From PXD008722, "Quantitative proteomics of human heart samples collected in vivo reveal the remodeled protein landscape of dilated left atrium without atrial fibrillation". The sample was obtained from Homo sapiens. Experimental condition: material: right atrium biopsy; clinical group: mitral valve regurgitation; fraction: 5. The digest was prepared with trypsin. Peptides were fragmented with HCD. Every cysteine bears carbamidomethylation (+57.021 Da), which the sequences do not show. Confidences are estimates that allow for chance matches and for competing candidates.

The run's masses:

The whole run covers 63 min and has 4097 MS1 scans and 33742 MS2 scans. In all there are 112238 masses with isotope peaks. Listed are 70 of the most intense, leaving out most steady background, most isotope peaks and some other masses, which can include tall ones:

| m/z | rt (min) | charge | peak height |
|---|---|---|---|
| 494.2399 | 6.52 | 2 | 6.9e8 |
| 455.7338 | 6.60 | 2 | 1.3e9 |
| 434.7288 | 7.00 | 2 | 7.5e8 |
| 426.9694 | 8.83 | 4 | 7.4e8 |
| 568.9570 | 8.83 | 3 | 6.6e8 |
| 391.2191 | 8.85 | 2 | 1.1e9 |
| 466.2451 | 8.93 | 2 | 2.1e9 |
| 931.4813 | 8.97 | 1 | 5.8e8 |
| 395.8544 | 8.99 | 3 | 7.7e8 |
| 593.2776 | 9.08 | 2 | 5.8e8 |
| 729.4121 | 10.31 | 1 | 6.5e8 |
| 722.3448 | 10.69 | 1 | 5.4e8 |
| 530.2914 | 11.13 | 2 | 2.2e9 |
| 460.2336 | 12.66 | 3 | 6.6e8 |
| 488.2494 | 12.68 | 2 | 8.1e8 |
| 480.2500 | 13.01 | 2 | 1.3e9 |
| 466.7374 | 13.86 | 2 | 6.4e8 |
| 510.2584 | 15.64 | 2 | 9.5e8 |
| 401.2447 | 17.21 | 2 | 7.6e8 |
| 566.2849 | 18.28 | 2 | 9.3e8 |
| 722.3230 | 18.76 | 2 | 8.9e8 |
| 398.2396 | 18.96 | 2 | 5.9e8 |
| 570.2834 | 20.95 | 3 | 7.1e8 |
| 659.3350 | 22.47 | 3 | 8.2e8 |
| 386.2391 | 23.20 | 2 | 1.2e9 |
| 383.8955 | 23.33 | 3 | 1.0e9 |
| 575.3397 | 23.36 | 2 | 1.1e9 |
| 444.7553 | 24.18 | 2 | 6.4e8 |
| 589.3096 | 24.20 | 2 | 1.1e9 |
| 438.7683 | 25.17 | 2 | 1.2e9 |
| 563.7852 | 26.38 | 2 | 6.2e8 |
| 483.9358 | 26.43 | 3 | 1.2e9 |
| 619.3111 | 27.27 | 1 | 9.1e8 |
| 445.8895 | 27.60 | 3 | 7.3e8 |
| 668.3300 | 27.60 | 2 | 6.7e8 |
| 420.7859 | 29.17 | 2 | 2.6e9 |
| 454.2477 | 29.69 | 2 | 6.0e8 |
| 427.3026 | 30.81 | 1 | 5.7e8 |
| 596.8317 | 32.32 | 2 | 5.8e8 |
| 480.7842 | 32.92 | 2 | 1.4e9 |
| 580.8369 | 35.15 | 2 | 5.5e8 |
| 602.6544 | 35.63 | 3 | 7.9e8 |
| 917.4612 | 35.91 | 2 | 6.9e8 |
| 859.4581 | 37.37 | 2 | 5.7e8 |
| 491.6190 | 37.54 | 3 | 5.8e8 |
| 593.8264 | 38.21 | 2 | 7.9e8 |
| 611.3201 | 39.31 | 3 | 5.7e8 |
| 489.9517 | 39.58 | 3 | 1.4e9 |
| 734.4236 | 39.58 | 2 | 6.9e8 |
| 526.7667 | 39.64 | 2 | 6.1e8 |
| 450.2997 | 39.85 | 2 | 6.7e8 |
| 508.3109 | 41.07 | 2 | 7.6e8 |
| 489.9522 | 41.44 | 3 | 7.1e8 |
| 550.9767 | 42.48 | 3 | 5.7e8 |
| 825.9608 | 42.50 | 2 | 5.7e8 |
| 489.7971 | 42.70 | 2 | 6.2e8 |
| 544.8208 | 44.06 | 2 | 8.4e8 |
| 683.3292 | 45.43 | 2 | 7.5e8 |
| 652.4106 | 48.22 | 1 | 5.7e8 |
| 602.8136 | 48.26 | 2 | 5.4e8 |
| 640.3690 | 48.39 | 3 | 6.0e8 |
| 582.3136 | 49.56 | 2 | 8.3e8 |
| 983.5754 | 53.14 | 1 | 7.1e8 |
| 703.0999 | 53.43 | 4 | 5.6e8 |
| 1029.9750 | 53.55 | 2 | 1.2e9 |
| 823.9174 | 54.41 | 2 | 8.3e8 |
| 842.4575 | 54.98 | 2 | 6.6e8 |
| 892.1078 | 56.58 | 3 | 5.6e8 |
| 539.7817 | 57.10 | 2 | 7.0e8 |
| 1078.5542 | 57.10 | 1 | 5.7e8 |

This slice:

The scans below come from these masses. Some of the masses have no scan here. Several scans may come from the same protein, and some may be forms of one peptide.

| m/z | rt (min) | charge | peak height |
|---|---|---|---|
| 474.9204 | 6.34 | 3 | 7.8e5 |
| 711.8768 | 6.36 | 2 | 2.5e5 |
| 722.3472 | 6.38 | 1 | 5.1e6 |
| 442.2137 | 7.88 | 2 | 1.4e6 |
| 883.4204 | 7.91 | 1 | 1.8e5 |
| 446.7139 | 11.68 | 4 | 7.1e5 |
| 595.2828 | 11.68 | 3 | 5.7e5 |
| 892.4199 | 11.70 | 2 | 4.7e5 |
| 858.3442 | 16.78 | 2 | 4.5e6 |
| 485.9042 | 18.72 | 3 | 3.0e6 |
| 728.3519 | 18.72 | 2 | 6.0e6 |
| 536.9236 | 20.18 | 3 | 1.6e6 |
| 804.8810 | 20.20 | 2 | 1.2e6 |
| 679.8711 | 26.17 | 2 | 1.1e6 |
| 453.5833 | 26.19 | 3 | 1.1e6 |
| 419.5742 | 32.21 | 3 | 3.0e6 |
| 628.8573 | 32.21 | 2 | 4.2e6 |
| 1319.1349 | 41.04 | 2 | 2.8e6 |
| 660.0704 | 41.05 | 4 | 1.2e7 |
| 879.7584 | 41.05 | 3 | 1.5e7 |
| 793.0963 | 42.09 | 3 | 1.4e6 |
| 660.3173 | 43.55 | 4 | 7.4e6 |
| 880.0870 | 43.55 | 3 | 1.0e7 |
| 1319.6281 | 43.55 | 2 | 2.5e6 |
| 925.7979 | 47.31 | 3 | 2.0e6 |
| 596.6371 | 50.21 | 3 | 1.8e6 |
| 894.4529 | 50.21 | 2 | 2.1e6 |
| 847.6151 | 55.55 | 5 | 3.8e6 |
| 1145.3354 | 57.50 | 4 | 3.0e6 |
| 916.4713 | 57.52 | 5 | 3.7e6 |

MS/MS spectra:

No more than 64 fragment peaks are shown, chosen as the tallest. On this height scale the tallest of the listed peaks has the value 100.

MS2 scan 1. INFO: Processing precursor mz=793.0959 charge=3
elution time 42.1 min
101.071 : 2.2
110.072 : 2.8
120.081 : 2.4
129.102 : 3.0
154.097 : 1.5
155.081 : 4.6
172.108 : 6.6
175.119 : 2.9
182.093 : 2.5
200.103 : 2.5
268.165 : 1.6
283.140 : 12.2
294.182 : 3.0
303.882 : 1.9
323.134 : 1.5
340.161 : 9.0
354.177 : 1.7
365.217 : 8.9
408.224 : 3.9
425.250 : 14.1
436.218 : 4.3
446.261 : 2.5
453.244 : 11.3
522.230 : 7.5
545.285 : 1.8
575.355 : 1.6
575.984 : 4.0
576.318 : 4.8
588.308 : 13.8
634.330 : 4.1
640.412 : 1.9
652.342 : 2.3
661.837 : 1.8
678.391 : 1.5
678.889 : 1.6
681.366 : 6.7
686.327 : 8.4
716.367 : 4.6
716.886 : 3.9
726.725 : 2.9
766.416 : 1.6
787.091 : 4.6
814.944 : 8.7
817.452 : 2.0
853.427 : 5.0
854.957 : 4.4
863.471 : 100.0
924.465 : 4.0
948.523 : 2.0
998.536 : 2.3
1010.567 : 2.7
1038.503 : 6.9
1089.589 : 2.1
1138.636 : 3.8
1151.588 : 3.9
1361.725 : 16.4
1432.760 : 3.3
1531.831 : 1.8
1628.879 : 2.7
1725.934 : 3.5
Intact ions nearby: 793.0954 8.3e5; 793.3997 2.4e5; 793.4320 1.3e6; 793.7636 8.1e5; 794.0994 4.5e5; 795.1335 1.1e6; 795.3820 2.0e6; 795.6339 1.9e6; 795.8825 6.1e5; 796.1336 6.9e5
Best hit: QAPGQGLPPVAPILNAHQPSTQR, 0.99
Source protein: Integrin alpha-7 (ITGA7, Q13683)
Labelled peaks: 101.071 is a1, 110.072 is immonium H, 155.081 is int. PG, 172.108 is a2, 175.119 is y1, 182.093 is b2-H2O, 200.103 is b2, 268.165 is int. GLP, 283.140 is int. PGQ, 294.182 is int. PPV, 340.161 is int. PGQG, 354.177 is b4, 365.217 is int. GLPP, 453.244 is int. PGQGL, 522.230 is b6-NH3, 575.355 is int. PPVAPI, 588.308 is y5, 634.330 is b7-H2O, 652.342 is b7, 681.366 is y12++, 716.367 is y6, 716.886 is y13++, 726.725 is y21+++, 766.416 is y14++, 787.091 is precursor-H2O+++, 814.944 is y15++, 853.427 is y7, 854.957 is y16-NH3++, 863.471 is y16++, 924.465 is y8, 948.523 is y18++, 998.536 is b11-H2O, 1038.503 is y9, 1089.589 is y21++, 1151.588 is y10, 1361.725 is y12, 1432.760 is y13, 1531.831 is y14, 1628.879 is y15, 1725.934 is y16

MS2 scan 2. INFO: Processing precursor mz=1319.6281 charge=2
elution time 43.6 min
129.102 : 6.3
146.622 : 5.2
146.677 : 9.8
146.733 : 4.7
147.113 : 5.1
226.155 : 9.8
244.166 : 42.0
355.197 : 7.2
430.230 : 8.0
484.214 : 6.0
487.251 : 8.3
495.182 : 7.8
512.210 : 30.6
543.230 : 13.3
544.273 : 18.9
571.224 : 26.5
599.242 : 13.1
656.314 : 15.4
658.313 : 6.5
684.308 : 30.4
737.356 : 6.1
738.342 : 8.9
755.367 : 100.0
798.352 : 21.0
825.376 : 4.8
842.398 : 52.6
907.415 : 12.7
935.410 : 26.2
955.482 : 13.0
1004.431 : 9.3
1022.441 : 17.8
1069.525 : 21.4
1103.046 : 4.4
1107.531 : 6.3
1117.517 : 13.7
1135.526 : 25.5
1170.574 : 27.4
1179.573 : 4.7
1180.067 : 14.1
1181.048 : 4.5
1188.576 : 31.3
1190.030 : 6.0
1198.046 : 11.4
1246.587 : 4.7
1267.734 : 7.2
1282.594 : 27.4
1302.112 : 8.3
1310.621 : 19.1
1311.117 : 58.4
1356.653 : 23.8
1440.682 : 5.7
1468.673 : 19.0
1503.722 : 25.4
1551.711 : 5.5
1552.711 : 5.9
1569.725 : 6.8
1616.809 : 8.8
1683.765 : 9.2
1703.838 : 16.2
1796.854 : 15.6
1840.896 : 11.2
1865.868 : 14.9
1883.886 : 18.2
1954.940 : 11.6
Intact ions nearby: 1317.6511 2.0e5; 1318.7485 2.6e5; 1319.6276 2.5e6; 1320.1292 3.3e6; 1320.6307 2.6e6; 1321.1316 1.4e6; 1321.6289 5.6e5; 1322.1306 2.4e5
Best hit: FN(deam)GGGHINHSIFWTNLSPNGGGEPK, 0.98
Source protein: Superoxide dismutase [Mn], mitochondrial (SOD2, P04179)
Labelled peaks: 129.102 is y1-H2O, 147.113 is y1, 226.155 is y2-H2O, 244.166 is y2, 355.197 is y3-H2O, 430.230 is y4, 487.251 is y5, 512.210 is int. PNGGGE, 543.230 is a6, 544.273 is y6, 571.224 is b6, 656.314 is a7, 658.313 is y7, 684.308 is b7, 737.356 is y8-H2O, 738.342 is y8-NH3, 755.367 is y8, 798.352 is b8, 825.376 is y9-NH3, 842.398 is y9, 907.415 is a9, 935.410 is b9, 955.482 is y10, 1004.431 is b10-H2O, 1022.441 is b10, 1069.525 is y11, 1103.046 is y20++, 1107.531 is a11, 1117.517 is b11-H2O, 1135.526 is b11, 1170.574 is y12, 1179.573 is y23-H2O++, 1180.067 is y23-NH3++, 1188.576 is y23++, 1198.046 is b23++, 1282.594 is b12, 1310.621 is precursor-H2O++, 1311.117 is precursor-NH3++, 1356.653 is y13, 1440.682 is a13, 1468.673 is b13, 1503.722 is y14, 1551.711 is b14-H2O, 1552.711 is b14-H2O isotope, 1569.725 is b14, 1616.809 is y15, 1683.765 is b15, 1703.838 is y16, 1796.854 is b16, 1840.896 is y17, 1865.868 is b17-H2O, 1883.886 is b17, 1954.940 is y18

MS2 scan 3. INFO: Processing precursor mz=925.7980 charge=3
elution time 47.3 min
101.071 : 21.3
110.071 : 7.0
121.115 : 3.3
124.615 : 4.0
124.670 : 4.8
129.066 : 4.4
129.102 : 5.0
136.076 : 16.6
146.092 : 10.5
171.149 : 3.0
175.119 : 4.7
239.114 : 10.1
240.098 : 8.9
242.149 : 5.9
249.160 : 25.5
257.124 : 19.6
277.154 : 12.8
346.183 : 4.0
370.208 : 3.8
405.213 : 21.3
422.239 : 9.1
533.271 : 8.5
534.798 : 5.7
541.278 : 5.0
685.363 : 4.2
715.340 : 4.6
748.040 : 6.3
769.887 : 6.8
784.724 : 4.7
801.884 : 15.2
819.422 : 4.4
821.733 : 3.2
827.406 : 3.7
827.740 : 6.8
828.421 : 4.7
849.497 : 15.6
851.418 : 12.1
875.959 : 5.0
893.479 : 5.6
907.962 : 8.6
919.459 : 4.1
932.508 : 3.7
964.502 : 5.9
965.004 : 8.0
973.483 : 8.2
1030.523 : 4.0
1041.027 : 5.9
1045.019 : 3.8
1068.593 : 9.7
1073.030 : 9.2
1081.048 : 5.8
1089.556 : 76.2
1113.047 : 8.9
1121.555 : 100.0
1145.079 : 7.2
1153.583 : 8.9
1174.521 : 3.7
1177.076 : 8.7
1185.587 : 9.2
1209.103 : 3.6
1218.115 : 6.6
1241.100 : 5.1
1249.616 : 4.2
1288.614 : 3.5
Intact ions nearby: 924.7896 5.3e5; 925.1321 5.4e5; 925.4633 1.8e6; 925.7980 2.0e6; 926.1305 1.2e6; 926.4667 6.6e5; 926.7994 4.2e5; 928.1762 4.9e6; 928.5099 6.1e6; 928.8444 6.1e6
Best hit: YLQQPGCLLVGTNM(ox)DNRLPLENGR selected as M+1, 0.99
Source protein: Glycerol-3-phosphate phosphatase (PGP, A6NDG6)
Labelled peaks: 101.071 is immonium Q, 136.076 is immonium Y, 175.119 is y1, 242.149 is int. LQ, 249.160 is a2, 257.124 is int. QQ, 277.154 is b2, 346.183 is y3, 370.208 is int. LQQ, 405.213 is b3, 533.271 is b4, 534.798 is y9++, 541.278 is int. PGCLL, 685.363 is y6, 769.887 is y14-CH4SO++, 801.884 is y14++, 819.422 is y15-CH4SO++, 851.418 is y15++, 875.959 is y16-CH4SO++, 907.962 is y16++, 919.459 is precursor-H2O+++, 932.508 is y17-CH4SO++, 964.502 is y17++, 965.004 is y17++ isotope, 1041.027 is y19-CH4SO++, 1068.593 is y9, 1073.030 is y19++, 1089.556 is y20-CH4SO++, 1113.047 is y20-NH3++, 1121.555 is y20++, 1153.583 is y21-CH4SO++, 1177.076 is y21-NH3++, 1185.587 is y21++, 1241.100 is y22-NH3++, 1249.616 is y22++

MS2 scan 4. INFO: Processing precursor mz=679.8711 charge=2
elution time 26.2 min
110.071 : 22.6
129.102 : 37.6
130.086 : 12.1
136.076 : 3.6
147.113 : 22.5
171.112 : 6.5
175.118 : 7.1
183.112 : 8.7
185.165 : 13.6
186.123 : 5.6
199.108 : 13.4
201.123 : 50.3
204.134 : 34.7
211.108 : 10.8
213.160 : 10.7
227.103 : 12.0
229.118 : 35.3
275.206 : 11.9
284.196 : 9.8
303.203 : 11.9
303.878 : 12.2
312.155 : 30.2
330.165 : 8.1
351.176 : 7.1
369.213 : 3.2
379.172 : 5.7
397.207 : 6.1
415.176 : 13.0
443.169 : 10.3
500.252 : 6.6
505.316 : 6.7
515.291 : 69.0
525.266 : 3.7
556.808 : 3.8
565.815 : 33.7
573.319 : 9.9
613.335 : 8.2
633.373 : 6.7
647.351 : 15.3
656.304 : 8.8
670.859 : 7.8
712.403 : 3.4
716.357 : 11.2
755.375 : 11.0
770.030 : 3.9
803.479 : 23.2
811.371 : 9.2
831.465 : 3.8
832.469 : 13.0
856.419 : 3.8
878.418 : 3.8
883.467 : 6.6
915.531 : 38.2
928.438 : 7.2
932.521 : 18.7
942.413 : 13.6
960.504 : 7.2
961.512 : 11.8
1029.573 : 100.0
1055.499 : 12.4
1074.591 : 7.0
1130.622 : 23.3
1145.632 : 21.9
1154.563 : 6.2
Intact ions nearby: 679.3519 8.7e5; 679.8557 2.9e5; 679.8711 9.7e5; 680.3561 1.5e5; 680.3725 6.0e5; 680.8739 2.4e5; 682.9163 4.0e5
Best hit: EVTPEGLQMVKK, 0.99
Source protein: Bifunctional phosphoribosylaminoimidazole carboxylase/phosphoribosylaminoimidazole succinocarboxamide synthetase (PAICS, P22234)
Labelled peaks: 129.102 is y1-H2O, 130.086 is y1-NH3, 147.113 is y1, 171.112 is int. GL, 199.108 is int. TP, 201.123 is a2, 211.108 is b2-H2O, 227.103 is int. PE, 229.118 is b2, 275.206 is y2, 312.155 is b3-H2O, 330.165 is b3, 397.207 is int. PEGL, 505.316 is y4, 515.291 is y9++, 525.266 is int. PEGLQ, 556.808 is y10-H2O++, 565.815 is y10++, 633.373 is y5, 656.304 is int. PEGLQM, 670.859 is precursor-H2O++, 803.479 is y7, 932.521 is y8, 1029.573 is y9, 1130.622 is y10

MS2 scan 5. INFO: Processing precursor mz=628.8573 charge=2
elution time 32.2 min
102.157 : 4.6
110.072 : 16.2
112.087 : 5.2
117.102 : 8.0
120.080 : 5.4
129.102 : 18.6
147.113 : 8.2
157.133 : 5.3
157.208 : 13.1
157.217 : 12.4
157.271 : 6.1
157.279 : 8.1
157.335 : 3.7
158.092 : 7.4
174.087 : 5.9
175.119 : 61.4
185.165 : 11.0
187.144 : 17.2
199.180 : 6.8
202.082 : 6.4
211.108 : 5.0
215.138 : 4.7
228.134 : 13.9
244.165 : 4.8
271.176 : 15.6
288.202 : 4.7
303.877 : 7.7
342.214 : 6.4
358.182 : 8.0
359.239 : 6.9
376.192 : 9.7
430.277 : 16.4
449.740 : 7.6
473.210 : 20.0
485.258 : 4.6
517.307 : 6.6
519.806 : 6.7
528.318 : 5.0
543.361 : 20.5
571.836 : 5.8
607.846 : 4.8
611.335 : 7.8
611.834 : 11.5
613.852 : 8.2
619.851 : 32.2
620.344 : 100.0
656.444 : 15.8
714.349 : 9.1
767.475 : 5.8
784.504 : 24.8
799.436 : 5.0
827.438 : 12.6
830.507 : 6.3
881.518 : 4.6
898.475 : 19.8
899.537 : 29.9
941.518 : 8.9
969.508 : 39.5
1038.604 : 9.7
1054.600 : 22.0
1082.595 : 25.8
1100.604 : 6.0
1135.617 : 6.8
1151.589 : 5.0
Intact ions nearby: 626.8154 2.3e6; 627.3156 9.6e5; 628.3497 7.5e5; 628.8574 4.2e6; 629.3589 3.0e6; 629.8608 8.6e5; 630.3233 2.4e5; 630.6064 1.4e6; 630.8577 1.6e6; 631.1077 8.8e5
Best hit: NSRDQLLAAIR, 0.99
Source protein: Leiomodin-1 (LMOD1, P29536)
Labelled peaks: 112.087 is immonium R-NH3, 158.092 is y1-NH3, 174.087 is a2, 175.119 is y1, 202.082 is b2, 271.176 is y2-NH3, 288.202 is y2, 342.214 is y3-NH3, 358.182 is b3, 359.239 is y3, 430.277 is y4, 449.740 is b8++, 473.210 is b4, 485.258 is b9++, 519.806 is y9-NH3++, 528.318 is y9++, 543.361 is y5, 571.836 is y10++, 619.851 is precursor-H2O++, 620.344 is precursor-NH3++, 656.444 is y6, 714.349 is b6, 767.475 is y7-NH3, 784.504 is y7, 799.436 is a7, 827.438 is b7, 881.518 is y8-H2O, 898.475 is b8, 899.537 is y8, 941.518 is a9, 969.508 is b9, 1038.604 is y9-NH3, 1054.600 is a10, 1082.595 is b10

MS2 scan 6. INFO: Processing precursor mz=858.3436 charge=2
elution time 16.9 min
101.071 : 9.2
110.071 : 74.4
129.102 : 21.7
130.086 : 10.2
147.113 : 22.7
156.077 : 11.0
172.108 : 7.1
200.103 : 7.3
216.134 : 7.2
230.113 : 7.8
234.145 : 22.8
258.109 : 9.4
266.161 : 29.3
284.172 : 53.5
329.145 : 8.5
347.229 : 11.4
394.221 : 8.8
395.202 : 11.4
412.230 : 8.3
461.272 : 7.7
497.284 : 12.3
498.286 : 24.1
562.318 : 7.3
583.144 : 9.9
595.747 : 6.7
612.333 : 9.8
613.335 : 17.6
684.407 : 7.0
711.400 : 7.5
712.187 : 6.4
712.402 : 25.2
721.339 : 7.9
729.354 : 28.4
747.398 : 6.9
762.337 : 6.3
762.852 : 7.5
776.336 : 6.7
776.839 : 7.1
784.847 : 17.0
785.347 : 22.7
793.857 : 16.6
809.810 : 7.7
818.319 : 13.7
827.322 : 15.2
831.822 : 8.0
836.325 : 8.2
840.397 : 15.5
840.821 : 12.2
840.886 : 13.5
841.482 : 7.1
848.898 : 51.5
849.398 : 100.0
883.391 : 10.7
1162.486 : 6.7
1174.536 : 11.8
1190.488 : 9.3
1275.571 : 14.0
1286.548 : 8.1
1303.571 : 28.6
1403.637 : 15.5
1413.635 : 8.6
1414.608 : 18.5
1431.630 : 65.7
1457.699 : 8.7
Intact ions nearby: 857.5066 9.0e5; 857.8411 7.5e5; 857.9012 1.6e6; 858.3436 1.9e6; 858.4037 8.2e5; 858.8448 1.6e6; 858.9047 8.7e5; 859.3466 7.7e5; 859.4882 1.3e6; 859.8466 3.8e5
Best hit: not identified

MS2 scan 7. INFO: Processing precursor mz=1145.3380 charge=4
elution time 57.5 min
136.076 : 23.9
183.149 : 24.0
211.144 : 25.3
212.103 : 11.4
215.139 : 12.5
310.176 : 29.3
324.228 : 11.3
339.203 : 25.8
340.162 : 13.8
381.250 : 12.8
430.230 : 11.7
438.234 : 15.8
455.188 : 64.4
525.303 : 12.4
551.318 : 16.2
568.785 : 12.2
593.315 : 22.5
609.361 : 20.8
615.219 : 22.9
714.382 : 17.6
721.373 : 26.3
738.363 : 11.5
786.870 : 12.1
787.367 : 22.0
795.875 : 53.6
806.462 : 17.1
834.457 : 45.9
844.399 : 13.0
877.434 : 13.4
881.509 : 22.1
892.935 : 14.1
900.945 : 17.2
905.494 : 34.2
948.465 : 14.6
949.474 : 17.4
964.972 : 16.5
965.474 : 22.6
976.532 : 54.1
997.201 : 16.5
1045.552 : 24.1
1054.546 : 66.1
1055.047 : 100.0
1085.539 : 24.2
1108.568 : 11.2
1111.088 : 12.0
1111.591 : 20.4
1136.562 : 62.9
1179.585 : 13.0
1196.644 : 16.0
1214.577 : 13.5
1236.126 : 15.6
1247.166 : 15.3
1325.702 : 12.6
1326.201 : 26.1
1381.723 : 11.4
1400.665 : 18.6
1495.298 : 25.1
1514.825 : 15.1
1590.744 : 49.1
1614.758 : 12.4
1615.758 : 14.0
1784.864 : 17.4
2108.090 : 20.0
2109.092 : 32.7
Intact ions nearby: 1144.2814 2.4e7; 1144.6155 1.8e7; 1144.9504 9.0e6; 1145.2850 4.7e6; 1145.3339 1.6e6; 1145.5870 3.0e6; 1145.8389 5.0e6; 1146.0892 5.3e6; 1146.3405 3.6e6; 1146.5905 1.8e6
Best hit: ERGHLQIAACPNQDPLQGTTGLIPLLGIDVWEHAYYLQYK, 0.98
Source protein: Superoxide dismutase [Mn], mitochondrial (SOD2, P04179)
Labelled peaks: 136.076 is immonium Y, 183.149 is int. PL-CO, 211.144 is int. PL, 212.103 is int. PN, 310.176 is y2, 324.228 is int. LIP, 339.203 is int. PLQ, 340.162 is int. PNQ, 381.250 is int. GLIP, 438.234 is y3, 455.188 is int. PNQD, 551.318 is y4, 568.785 is b10++, 593.315 is b5, 609.361 is int. PLLGID, 714.382 is y5, 721.373 is b6, 738.363 is b13++, 786.870 is b14-H2O++, 787.367 is b14-NH3++, 795.875 is b14++, 806.462 is a7, 834.457 is b7, 844.399 is b15++, 892.935 is y14++, 900.945 is b16++, 905.494 is b8, 949.474 is y15++, 964.972 is b17++, 965.474 is b17++ isotope, 976.532 is b9, 1054.546 is y17++, 1055.047 is y17++ isotope, 1085.539 is y8, 1108.568 is a10, 1111.088 is y18++, 1111.591 is y18++ isotope, 1136.562 is b10, 1179.585 is b22++, 1214.577 is y9, 1236.126 is b23++, 1325.702 is y23++, 1326.201 is y23++ isotope, 1400.665 is y10, 1590.744 is b14, 1614.758 is y12, 1615.758 is y12 isotope, 1784.864 is y14, 2108.090 is y17, 2109.092 is y17 isotope

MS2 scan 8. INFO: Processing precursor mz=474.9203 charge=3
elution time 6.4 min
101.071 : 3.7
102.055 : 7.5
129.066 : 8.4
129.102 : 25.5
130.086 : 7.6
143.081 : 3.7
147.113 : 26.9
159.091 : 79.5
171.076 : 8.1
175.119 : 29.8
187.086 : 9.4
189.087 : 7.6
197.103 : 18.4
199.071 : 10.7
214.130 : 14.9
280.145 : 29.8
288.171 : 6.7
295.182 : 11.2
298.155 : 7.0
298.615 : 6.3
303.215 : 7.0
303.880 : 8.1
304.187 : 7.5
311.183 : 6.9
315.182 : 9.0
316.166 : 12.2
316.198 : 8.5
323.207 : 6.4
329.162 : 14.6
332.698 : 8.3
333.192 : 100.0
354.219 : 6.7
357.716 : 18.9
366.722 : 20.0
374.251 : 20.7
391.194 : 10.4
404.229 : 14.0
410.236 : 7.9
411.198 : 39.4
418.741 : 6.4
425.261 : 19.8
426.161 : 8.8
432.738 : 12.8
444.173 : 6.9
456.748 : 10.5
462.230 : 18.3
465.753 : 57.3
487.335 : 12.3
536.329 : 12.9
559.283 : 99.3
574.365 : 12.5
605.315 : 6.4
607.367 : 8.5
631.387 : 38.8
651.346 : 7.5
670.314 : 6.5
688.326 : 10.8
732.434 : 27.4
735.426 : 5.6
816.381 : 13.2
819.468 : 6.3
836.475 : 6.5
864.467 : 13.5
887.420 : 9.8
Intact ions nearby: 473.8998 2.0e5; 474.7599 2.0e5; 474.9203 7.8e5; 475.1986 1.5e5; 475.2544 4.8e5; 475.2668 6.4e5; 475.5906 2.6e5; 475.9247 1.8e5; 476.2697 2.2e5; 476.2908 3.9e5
Best hit: GRPPKAGAEPASER, 0.99
Source protein: Isoform LMW of Kininogen-1 (KNG1, P01042-2) (or a close relative)
Labelled peaks: 102.055 is immonium E, 175.119 is y1, 197.103 is b2-NH3, 214.130 is b2, 280.145 is y5++, 295.182 is b6-H2O++, 304.187 is b6++, 311.183 is b3, 323.207 is int. PPK, 332.698 is b7++, 391.194 is y3, 432.738 is b9++, 462.230 is y4, 536.329 is b5, 559.283 is y5, 605.315 is y12++, 607.367 is b6, 670.314 is y6-H2O, 688.326 is y6, 735.426 is b8, 816.381 is y8, 836.475 is a9, 864.467 is b9, 887.420 is y9

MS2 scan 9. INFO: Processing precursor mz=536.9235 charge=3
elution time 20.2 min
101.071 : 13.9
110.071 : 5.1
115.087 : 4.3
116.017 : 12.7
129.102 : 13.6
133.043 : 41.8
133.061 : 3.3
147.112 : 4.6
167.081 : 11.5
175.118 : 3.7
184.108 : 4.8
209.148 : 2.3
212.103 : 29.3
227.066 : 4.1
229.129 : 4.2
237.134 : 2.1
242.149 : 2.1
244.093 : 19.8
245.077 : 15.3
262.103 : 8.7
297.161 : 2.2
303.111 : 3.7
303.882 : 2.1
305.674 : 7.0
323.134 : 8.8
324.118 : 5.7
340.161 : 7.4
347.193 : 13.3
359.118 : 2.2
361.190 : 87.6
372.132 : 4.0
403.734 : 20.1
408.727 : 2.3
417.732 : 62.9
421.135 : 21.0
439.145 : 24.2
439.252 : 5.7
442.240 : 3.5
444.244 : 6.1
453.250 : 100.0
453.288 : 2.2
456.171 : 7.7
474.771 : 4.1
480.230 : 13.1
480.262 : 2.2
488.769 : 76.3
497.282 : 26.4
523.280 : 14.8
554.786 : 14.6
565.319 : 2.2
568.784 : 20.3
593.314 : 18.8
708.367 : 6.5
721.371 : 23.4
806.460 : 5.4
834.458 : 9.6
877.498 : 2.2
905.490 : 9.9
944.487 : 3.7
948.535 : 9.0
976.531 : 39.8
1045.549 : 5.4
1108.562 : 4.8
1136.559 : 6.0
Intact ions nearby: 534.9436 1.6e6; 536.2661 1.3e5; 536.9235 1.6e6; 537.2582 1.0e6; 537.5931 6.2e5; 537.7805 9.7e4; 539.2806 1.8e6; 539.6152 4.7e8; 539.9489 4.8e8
Compared with scan 7, this peptide measures about 2969.57 Da lighter. Recurring here: that scan's b5, b6, b7, b8, b9, b10 and b10++.
Best hit: ERGHLQIAACPNQD, 0.99
Source protein: Superoxide dismutase [Mn], mitochondrial (SOD2, P04179)
Labelled peaks: 101.071 is immonium Q, 110.071 is immonium H, 133.043 is immonium C(cam), 184.108 is int. PN-CO, 212.103 is int. PN, 242.149 is int. LQ, 244.093 is y2-H2O, 245.077 is y2-NH3, 262.103 is y2, 297.161 is b5++, 303.111 is int. AAC, 340.161 is int. PNQ, 359.118 is y3-NH3, 361.190 is b6++, 372.132 is int. CPN, 408.727 is b7-H2O++, 417.732 is b7++, 444.244 is b8-H2O++, 453.250 is b8++, 456.171 is y4-NH3, 480.230 is b4, 488.769 is b9++, 565.319 is a5, 568.784 is b10++, 593.314 is b5, 721.371 is b6, 806.460 is a7, 834.458 is b7, 877.498 is a8, 905.490 is b8, 948.535 is a9, 976.531 is b9, 1108.562 is a10, 1136.559 is b10

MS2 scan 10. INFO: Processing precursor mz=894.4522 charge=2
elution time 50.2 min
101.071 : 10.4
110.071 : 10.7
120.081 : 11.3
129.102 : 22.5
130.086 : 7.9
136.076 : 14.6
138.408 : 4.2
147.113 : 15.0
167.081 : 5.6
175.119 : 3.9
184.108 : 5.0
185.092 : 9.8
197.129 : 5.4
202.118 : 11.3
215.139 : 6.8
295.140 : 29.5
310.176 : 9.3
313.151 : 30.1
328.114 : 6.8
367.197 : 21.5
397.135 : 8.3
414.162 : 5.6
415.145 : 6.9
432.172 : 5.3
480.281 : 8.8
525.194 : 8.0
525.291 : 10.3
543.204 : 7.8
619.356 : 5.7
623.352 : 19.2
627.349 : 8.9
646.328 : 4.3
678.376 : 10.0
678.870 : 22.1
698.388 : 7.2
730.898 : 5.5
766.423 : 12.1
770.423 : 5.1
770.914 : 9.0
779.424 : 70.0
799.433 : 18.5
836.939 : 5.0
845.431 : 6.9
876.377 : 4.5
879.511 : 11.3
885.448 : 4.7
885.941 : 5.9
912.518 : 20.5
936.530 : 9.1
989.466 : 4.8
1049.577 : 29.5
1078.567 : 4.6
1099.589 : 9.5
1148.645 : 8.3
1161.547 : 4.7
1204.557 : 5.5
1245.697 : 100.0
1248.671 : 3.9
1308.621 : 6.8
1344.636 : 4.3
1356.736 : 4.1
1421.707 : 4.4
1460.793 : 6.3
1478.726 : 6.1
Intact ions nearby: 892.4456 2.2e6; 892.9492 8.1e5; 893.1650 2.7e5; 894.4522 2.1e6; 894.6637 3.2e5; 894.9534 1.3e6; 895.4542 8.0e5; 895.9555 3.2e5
Best hit: DDPSQPVHLTAFLGYK, 0.99
Source protein: Ribosomal protein uL3-like (RPL3L, Q92901)
Labelled peaks: 101.071 is immonium Q, 110.071 is immonium H, 120.081 is immonium F, 129.102 is y1-H2O, 130.086 is y1-NH3, 136.076 is immonium Y, 147.113 is y1, 167.081 is int. PS-H2O, 185.092 is int. PS, 197.129 is int. PV, 215.139 is int. LT, 295.140 is int. PSQ-H2O, 310.176 is y2, 313.151 is int. PSQ, 328.114 is b3, 367.197 is y3, 397.135 is b4-H2O, 415.145 is b4, 480.281 is y4, 525.194 is b5-H2O, 525.291 is y9++, 543.204 is b5, 619.356 is int. PVHLTA, 623.352 is y11++, 627.349 is y5, 646.328 is int. PSQPVH, 678.376 is y12-H2O++, 678.870 is y12-NH3++, 698.388 is y6, 730.898 is y13++, 770.423 is y14-H2O++, 770.914 is y14-NH3++, 779.424 is y14++, 799.433 is y7, 836.939 is y15++, 876.377 is b8, 885.448 is precursor-H2O++, 885.941 is precursor-NH3++, 912.518 is y8, 989.466 is b9, 1049.577 is y9, 1148.645 is y10, 1161.547 is b11, 1245.697 is y11, 1308.621 is b12, 1356.736 is y12-NH3, 1421.707 is b13, 1460.793 is y13, 1478.726 is b14

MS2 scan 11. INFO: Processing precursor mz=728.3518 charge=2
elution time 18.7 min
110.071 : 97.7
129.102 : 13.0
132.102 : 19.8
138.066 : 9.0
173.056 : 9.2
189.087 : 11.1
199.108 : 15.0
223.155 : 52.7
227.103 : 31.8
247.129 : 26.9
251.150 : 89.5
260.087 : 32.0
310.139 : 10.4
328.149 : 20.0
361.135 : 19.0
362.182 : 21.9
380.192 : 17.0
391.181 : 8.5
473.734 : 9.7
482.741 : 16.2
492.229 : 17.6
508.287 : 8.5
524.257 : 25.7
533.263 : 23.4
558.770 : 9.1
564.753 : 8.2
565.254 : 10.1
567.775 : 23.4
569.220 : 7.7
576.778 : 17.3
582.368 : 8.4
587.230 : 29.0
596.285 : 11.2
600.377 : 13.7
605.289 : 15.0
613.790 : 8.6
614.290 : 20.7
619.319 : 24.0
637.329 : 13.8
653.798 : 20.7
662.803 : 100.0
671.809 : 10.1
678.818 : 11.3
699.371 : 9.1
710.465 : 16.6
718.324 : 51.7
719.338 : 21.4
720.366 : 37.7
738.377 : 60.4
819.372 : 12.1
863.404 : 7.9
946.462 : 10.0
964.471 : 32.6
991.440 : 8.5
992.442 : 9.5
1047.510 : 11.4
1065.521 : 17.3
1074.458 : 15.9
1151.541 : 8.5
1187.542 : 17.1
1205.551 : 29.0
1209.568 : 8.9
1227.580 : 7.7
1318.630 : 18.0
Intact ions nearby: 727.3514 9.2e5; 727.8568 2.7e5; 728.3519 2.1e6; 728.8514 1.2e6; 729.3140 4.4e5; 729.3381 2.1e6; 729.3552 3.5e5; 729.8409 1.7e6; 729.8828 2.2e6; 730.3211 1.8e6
Best hit: HLEKETPETSGDL, 0.99
Source protein: Ribosomal protein uL3-like (RPL3L, Q92901)
Labelled peaks: 110.071 is immonium H, 132.102 is y1, 173.056 is int. GD, 189.087 is int. TS, 199.108 is int. TP, 223.155 is a2, 227.103 is int. PE, 247.129 is y2, 251.150 is b2, 260.087 is int. SGD, 310.139 is int. ETP-H2O, 328.149 is int. ETP, 361.135 is int. TSGD, 362.182 is b3-H2O, 380.192 is b3, 391.181 is y4, 473.734 is b8-H2O++, 482.741 is b8++, 492.229 is y5, 508.287 is b4, 524.257 is b9-H2O++, 533.263 is b9++, 567.775 is b10-H2O++, 576.778 is b10++, 587.230 is int. PETSGD, 596.285 is b11-H2O++, 605.289 is b11++, 619.319 is b5-H2O, 637.329 is b5, 653.798 is b12-H2O++, 662.803 is b12++, 718.324 is y7, 719.338 is precursor-H2O++, 720.366 is b6-H2O, 738.377 is b6, 819.372 is y8, 946.462 is b8-H2O, 964.471 is b8, 1047.510 is b9-H2O, 1065.521 is b9, 1187.542 is y11-H2O, 1205.551 is y11, 1209.568 is b11, 1318.630 is y12

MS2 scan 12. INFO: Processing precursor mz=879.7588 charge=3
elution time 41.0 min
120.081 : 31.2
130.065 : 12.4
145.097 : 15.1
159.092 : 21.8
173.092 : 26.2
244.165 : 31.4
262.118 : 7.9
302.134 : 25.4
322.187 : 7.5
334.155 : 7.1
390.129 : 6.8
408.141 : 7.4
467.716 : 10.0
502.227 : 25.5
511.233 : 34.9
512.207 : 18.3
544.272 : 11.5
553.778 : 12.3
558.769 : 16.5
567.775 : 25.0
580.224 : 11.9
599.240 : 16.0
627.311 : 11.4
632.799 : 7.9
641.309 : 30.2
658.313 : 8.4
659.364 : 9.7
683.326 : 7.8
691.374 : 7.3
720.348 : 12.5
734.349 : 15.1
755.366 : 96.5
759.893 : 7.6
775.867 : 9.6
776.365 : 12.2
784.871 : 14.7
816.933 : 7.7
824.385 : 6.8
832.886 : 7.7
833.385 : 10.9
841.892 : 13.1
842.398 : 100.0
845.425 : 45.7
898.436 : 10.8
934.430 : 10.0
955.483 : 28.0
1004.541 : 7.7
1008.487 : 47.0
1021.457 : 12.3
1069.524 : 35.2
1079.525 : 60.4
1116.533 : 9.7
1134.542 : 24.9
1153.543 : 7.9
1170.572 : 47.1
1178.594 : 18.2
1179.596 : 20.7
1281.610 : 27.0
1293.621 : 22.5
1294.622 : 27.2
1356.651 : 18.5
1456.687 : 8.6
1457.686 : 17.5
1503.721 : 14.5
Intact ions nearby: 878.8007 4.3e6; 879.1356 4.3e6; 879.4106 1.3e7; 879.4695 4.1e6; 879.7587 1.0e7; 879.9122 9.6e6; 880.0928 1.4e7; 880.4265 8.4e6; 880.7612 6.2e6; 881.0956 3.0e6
Against scan 2, this peptide measures about 0.99 Da lighter. Shared peaks include that scan's y7, y8, y9, y10, y11, y12, y13 and y14. Moved by the same mass: that scan's b7 to 683.326, b9 to 934.430, b10 to 1021.457, b11 to 1134.542, b12 to 1281.610.
Best hit: FNGGGHINHSIFWTNLSPNGGGEPK, 0.99
Source protein: Superoxide dismutase [Mn], mitochondrial (SOD2, P04179)
Labelled peaks: 120.081 is immonium F, 159.092 is immonium W, 244.165 is y2, 262.118 is b2, 334.155 is int. FW, 467.716 is b9++, 502.227 is b10-H2O++, 511.233 is b10++, 512.207 is int. PNGGGE, 544.272 is y6, 558.769 is b11-H2O++, 567.775 is b11++, 632.799 is b12-NH3++, 641.309 is b12++, 658.313 is y7, 683.326 is b7, 734.349 is b13++, 755.366 is y8, 775.867 is b14-H2O++, 776.365 is b14-NH3++, 784.871 is b14++, 824.385 is y9-H2O, 832.886 is b15-H2O++, 833.385 is b15-NH3++, 841.892 is b15++, 842.398 is y9, 898.436 is b16++, 934.430 is b9, 955.483 is y10, 1021.457 is b10, 1069.524 is y11, 1116.533 is b11-H2O, 1134.542 is b11, 1153.543 is y12-NH3, 1170.572 is y12, 1281.610 is b12, 1356.651 is y13, 1503.721 is y14
Probable co-eluting peptide: TAEYDVAYGESHLFR [z=2] - 173.092 is b2, 302.134 is b3, 322.187 is y2, 580.224 is b5, 659.364 is y5, 845.425 is y7, 1008.487 is y8, 1079.525 is y9, 1178.594 is y10, 1293.621 is y11, 1456.687 is y12

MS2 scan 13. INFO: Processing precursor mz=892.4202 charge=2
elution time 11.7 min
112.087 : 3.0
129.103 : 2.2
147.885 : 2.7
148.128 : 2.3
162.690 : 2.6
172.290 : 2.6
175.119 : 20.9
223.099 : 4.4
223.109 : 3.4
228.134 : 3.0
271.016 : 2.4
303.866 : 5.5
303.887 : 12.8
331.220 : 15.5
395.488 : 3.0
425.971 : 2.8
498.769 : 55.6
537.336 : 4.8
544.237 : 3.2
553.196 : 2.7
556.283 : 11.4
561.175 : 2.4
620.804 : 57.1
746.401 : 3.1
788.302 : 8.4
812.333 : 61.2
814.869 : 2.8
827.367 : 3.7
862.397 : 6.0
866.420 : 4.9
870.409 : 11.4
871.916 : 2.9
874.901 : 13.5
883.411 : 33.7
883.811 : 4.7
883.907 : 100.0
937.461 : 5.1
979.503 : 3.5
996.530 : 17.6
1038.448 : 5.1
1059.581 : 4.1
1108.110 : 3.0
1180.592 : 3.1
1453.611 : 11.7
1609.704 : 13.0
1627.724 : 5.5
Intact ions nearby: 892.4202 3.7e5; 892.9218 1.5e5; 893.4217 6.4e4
Best hit: LNSNDEDIHTANERR, 0.99
Source protein: Argininosuccinate lyase (ASL, P04424)
Labelled peaks: 112.087 is immonium R-NH3, 175.119 is y1, 228.134 is b2, 331.220 is y2, 498.769 is y8++, 544.237 is b5, 556.283 is y9++, 620.804 is y10++, 788.302 is b7, 827.367 is y14-NH3++, 866.420 is y7-NH3, 883.411 is precursor-H2O++, 883.907 is precursor-NH3++, 979.503 is y8-NH3, 996.530 is y8, 1038.448 is b9, 1453.611 is b13, 1609.704 is b14

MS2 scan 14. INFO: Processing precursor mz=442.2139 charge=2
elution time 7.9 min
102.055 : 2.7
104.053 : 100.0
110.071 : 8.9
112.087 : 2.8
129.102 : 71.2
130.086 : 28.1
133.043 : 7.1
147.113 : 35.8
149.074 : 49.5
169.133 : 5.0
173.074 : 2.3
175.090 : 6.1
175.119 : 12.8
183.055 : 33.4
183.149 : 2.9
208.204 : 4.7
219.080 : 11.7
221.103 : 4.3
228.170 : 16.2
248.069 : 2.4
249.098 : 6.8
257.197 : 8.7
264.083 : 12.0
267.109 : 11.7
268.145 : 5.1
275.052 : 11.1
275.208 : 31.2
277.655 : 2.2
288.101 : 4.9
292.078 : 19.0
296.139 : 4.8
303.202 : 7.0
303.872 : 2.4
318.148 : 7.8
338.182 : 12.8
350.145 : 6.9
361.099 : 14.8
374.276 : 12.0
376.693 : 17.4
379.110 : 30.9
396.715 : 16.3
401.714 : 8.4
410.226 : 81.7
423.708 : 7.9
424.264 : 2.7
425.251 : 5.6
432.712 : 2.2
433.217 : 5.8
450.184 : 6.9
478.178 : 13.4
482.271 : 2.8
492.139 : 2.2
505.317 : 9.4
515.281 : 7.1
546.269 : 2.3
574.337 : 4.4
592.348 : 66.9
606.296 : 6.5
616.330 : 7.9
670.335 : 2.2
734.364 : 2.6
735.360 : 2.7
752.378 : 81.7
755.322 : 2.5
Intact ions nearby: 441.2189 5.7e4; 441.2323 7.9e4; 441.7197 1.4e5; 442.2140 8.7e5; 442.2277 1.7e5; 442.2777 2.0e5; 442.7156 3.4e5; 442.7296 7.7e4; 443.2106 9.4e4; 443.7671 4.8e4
Best hit: MCSMVKK, 0.99
Source protein: Small ribosomal subunit protein eS1 (RPS3A, P61247)
Labelled peaks: 104.053 is immonium M, 129.102 is y1-H2O, 130.086 is y1-NH3, 133.043 is immonium C(cam), 147.113 is y1, 219.080 is int. SM, 228.170 is int. VK, 248.069 is int. CS, 257.197 is y2-H2O, 264.083 is a2, 275.208 is y2, 292.078 is b2, 318.148 is int. SMV, 361.099 is b3-H2O, 374.276 is y3, 376.693 is y6++, 379.110 is b3, 478.178 is int. CSMV, 492.139 is b4-H2O, 505.317 is y4, 574.337 is y5-H2O, 592.348 is y5, 734.364 is y6-H2O, 752.378 is y6

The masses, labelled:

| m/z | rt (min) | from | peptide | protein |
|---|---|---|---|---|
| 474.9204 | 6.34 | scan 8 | GRPPKAGAEPASER | KNG1 (or a close relative) |
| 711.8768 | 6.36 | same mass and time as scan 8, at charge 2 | GRPPKAGAEPASER | KNG1 (or a close relative) |
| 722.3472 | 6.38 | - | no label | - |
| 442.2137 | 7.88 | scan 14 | MCSMVKK | RPS3A |
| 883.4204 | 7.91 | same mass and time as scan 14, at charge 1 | MCSMVKK | RPS3A |
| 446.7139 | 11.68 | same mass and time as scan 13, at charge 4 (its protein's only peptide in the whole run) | LNSNDEDIHTANERR | ASL (rests on one peptide) |
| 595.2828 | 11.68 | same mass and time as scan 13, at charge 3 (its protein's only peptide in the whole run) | LNSNDEDIHTANERR | ASL (rests on one peptide) |
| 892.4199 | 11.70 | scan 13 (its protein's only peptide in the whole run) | LNSNDEDIHTANERR | ASL (rests on one peptide) |
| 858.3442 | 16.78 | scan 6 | no label | - |
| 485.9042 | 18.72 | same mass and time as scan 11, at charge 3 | HLEKETPETSGDL | RPL3L |
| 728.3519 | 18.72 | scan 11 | HLEKETPETSGDL | RPL3L |
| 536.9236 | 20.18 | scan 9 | ERGHLQIAACPNQD | SOD2 |
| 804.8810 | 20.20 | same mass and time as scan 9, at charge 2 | ERGHLQIAACPNQD | SOD2 |
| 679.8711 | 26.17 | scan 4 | EVTPEGLQMVKK | PAICS |
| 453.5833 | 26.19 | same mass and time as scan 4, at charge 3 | EVTPEGLQMVKK | PAICS |
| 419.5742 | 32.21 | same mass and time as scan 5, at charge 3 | NSRDQLLAAIR | LMOD1 |
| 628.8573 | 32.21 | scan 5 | NSRDQLLAAIR | LMOD1 |
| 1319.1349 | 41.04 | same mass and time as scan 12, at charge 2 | FNGGGHINHSIFWTNLSPNGGGEPK | SOD2 |
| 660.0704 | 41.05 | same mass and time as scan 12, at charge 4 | FNGGGHINHSIFWTNLSPNGGGEPK | SOD2 |
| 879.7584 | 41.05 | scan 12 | FNGGGHINHSIFWTNLSPNGGGEPK | SOD2 |
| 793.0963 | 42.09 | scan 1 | QAPGQGLPPVAPILNAHQPSTQR | ITGA7 |
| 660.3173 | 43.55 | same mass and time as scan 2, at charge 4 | FN(deam)GGGHINHSIFWTNLSPNGGGEPK | SOD2 |
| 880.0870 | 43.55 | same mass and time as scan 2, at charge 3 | FN(deam)GGGHINHSIFWTNLSPNGGGEPK | SOD2 |
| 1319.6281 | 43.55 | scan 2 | FN(deam)GGGHINHSIFWTNLSPNGGGEPK | SOD2 |
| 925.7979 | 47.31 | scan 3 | YLQQPGCLLVGTNM(ox)DNRLPLENGR selected as M+1 | PGP |
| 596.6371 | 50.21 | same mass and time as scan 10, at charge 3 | DDPSQPVHLTAFLGYK | RPL3L |
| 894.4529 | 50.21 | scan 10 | DDPSQPVHLTAFLGYK | RPL3L |
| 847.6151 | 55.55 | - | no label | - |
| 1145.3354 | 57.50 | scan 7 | ERGHLQIAACPNQDPLQGTTGLIPLLGIDVWEHAYYLQYK | SOD2 |
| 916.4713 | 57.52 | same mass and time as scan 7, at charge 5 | ERGHLQIAACPNQDPLQGTTGLIPLLGIDVWEHAYYLQYK | SOD2 |

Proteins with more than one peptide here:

- Scans 2, 7, 9 and 12: 3 peptides of Superoxide dismutase [Mn], mitochondrial (SOD2, P04179). These scans cover residues 90-114 and 155-194 of its 222 residues.
- Scans 10 and 11: 2 peptides of Ribosomal protein uL3-like (RPL3L, Q92901). These scans cover residues 35-50 and 395-407 of its 407 residues.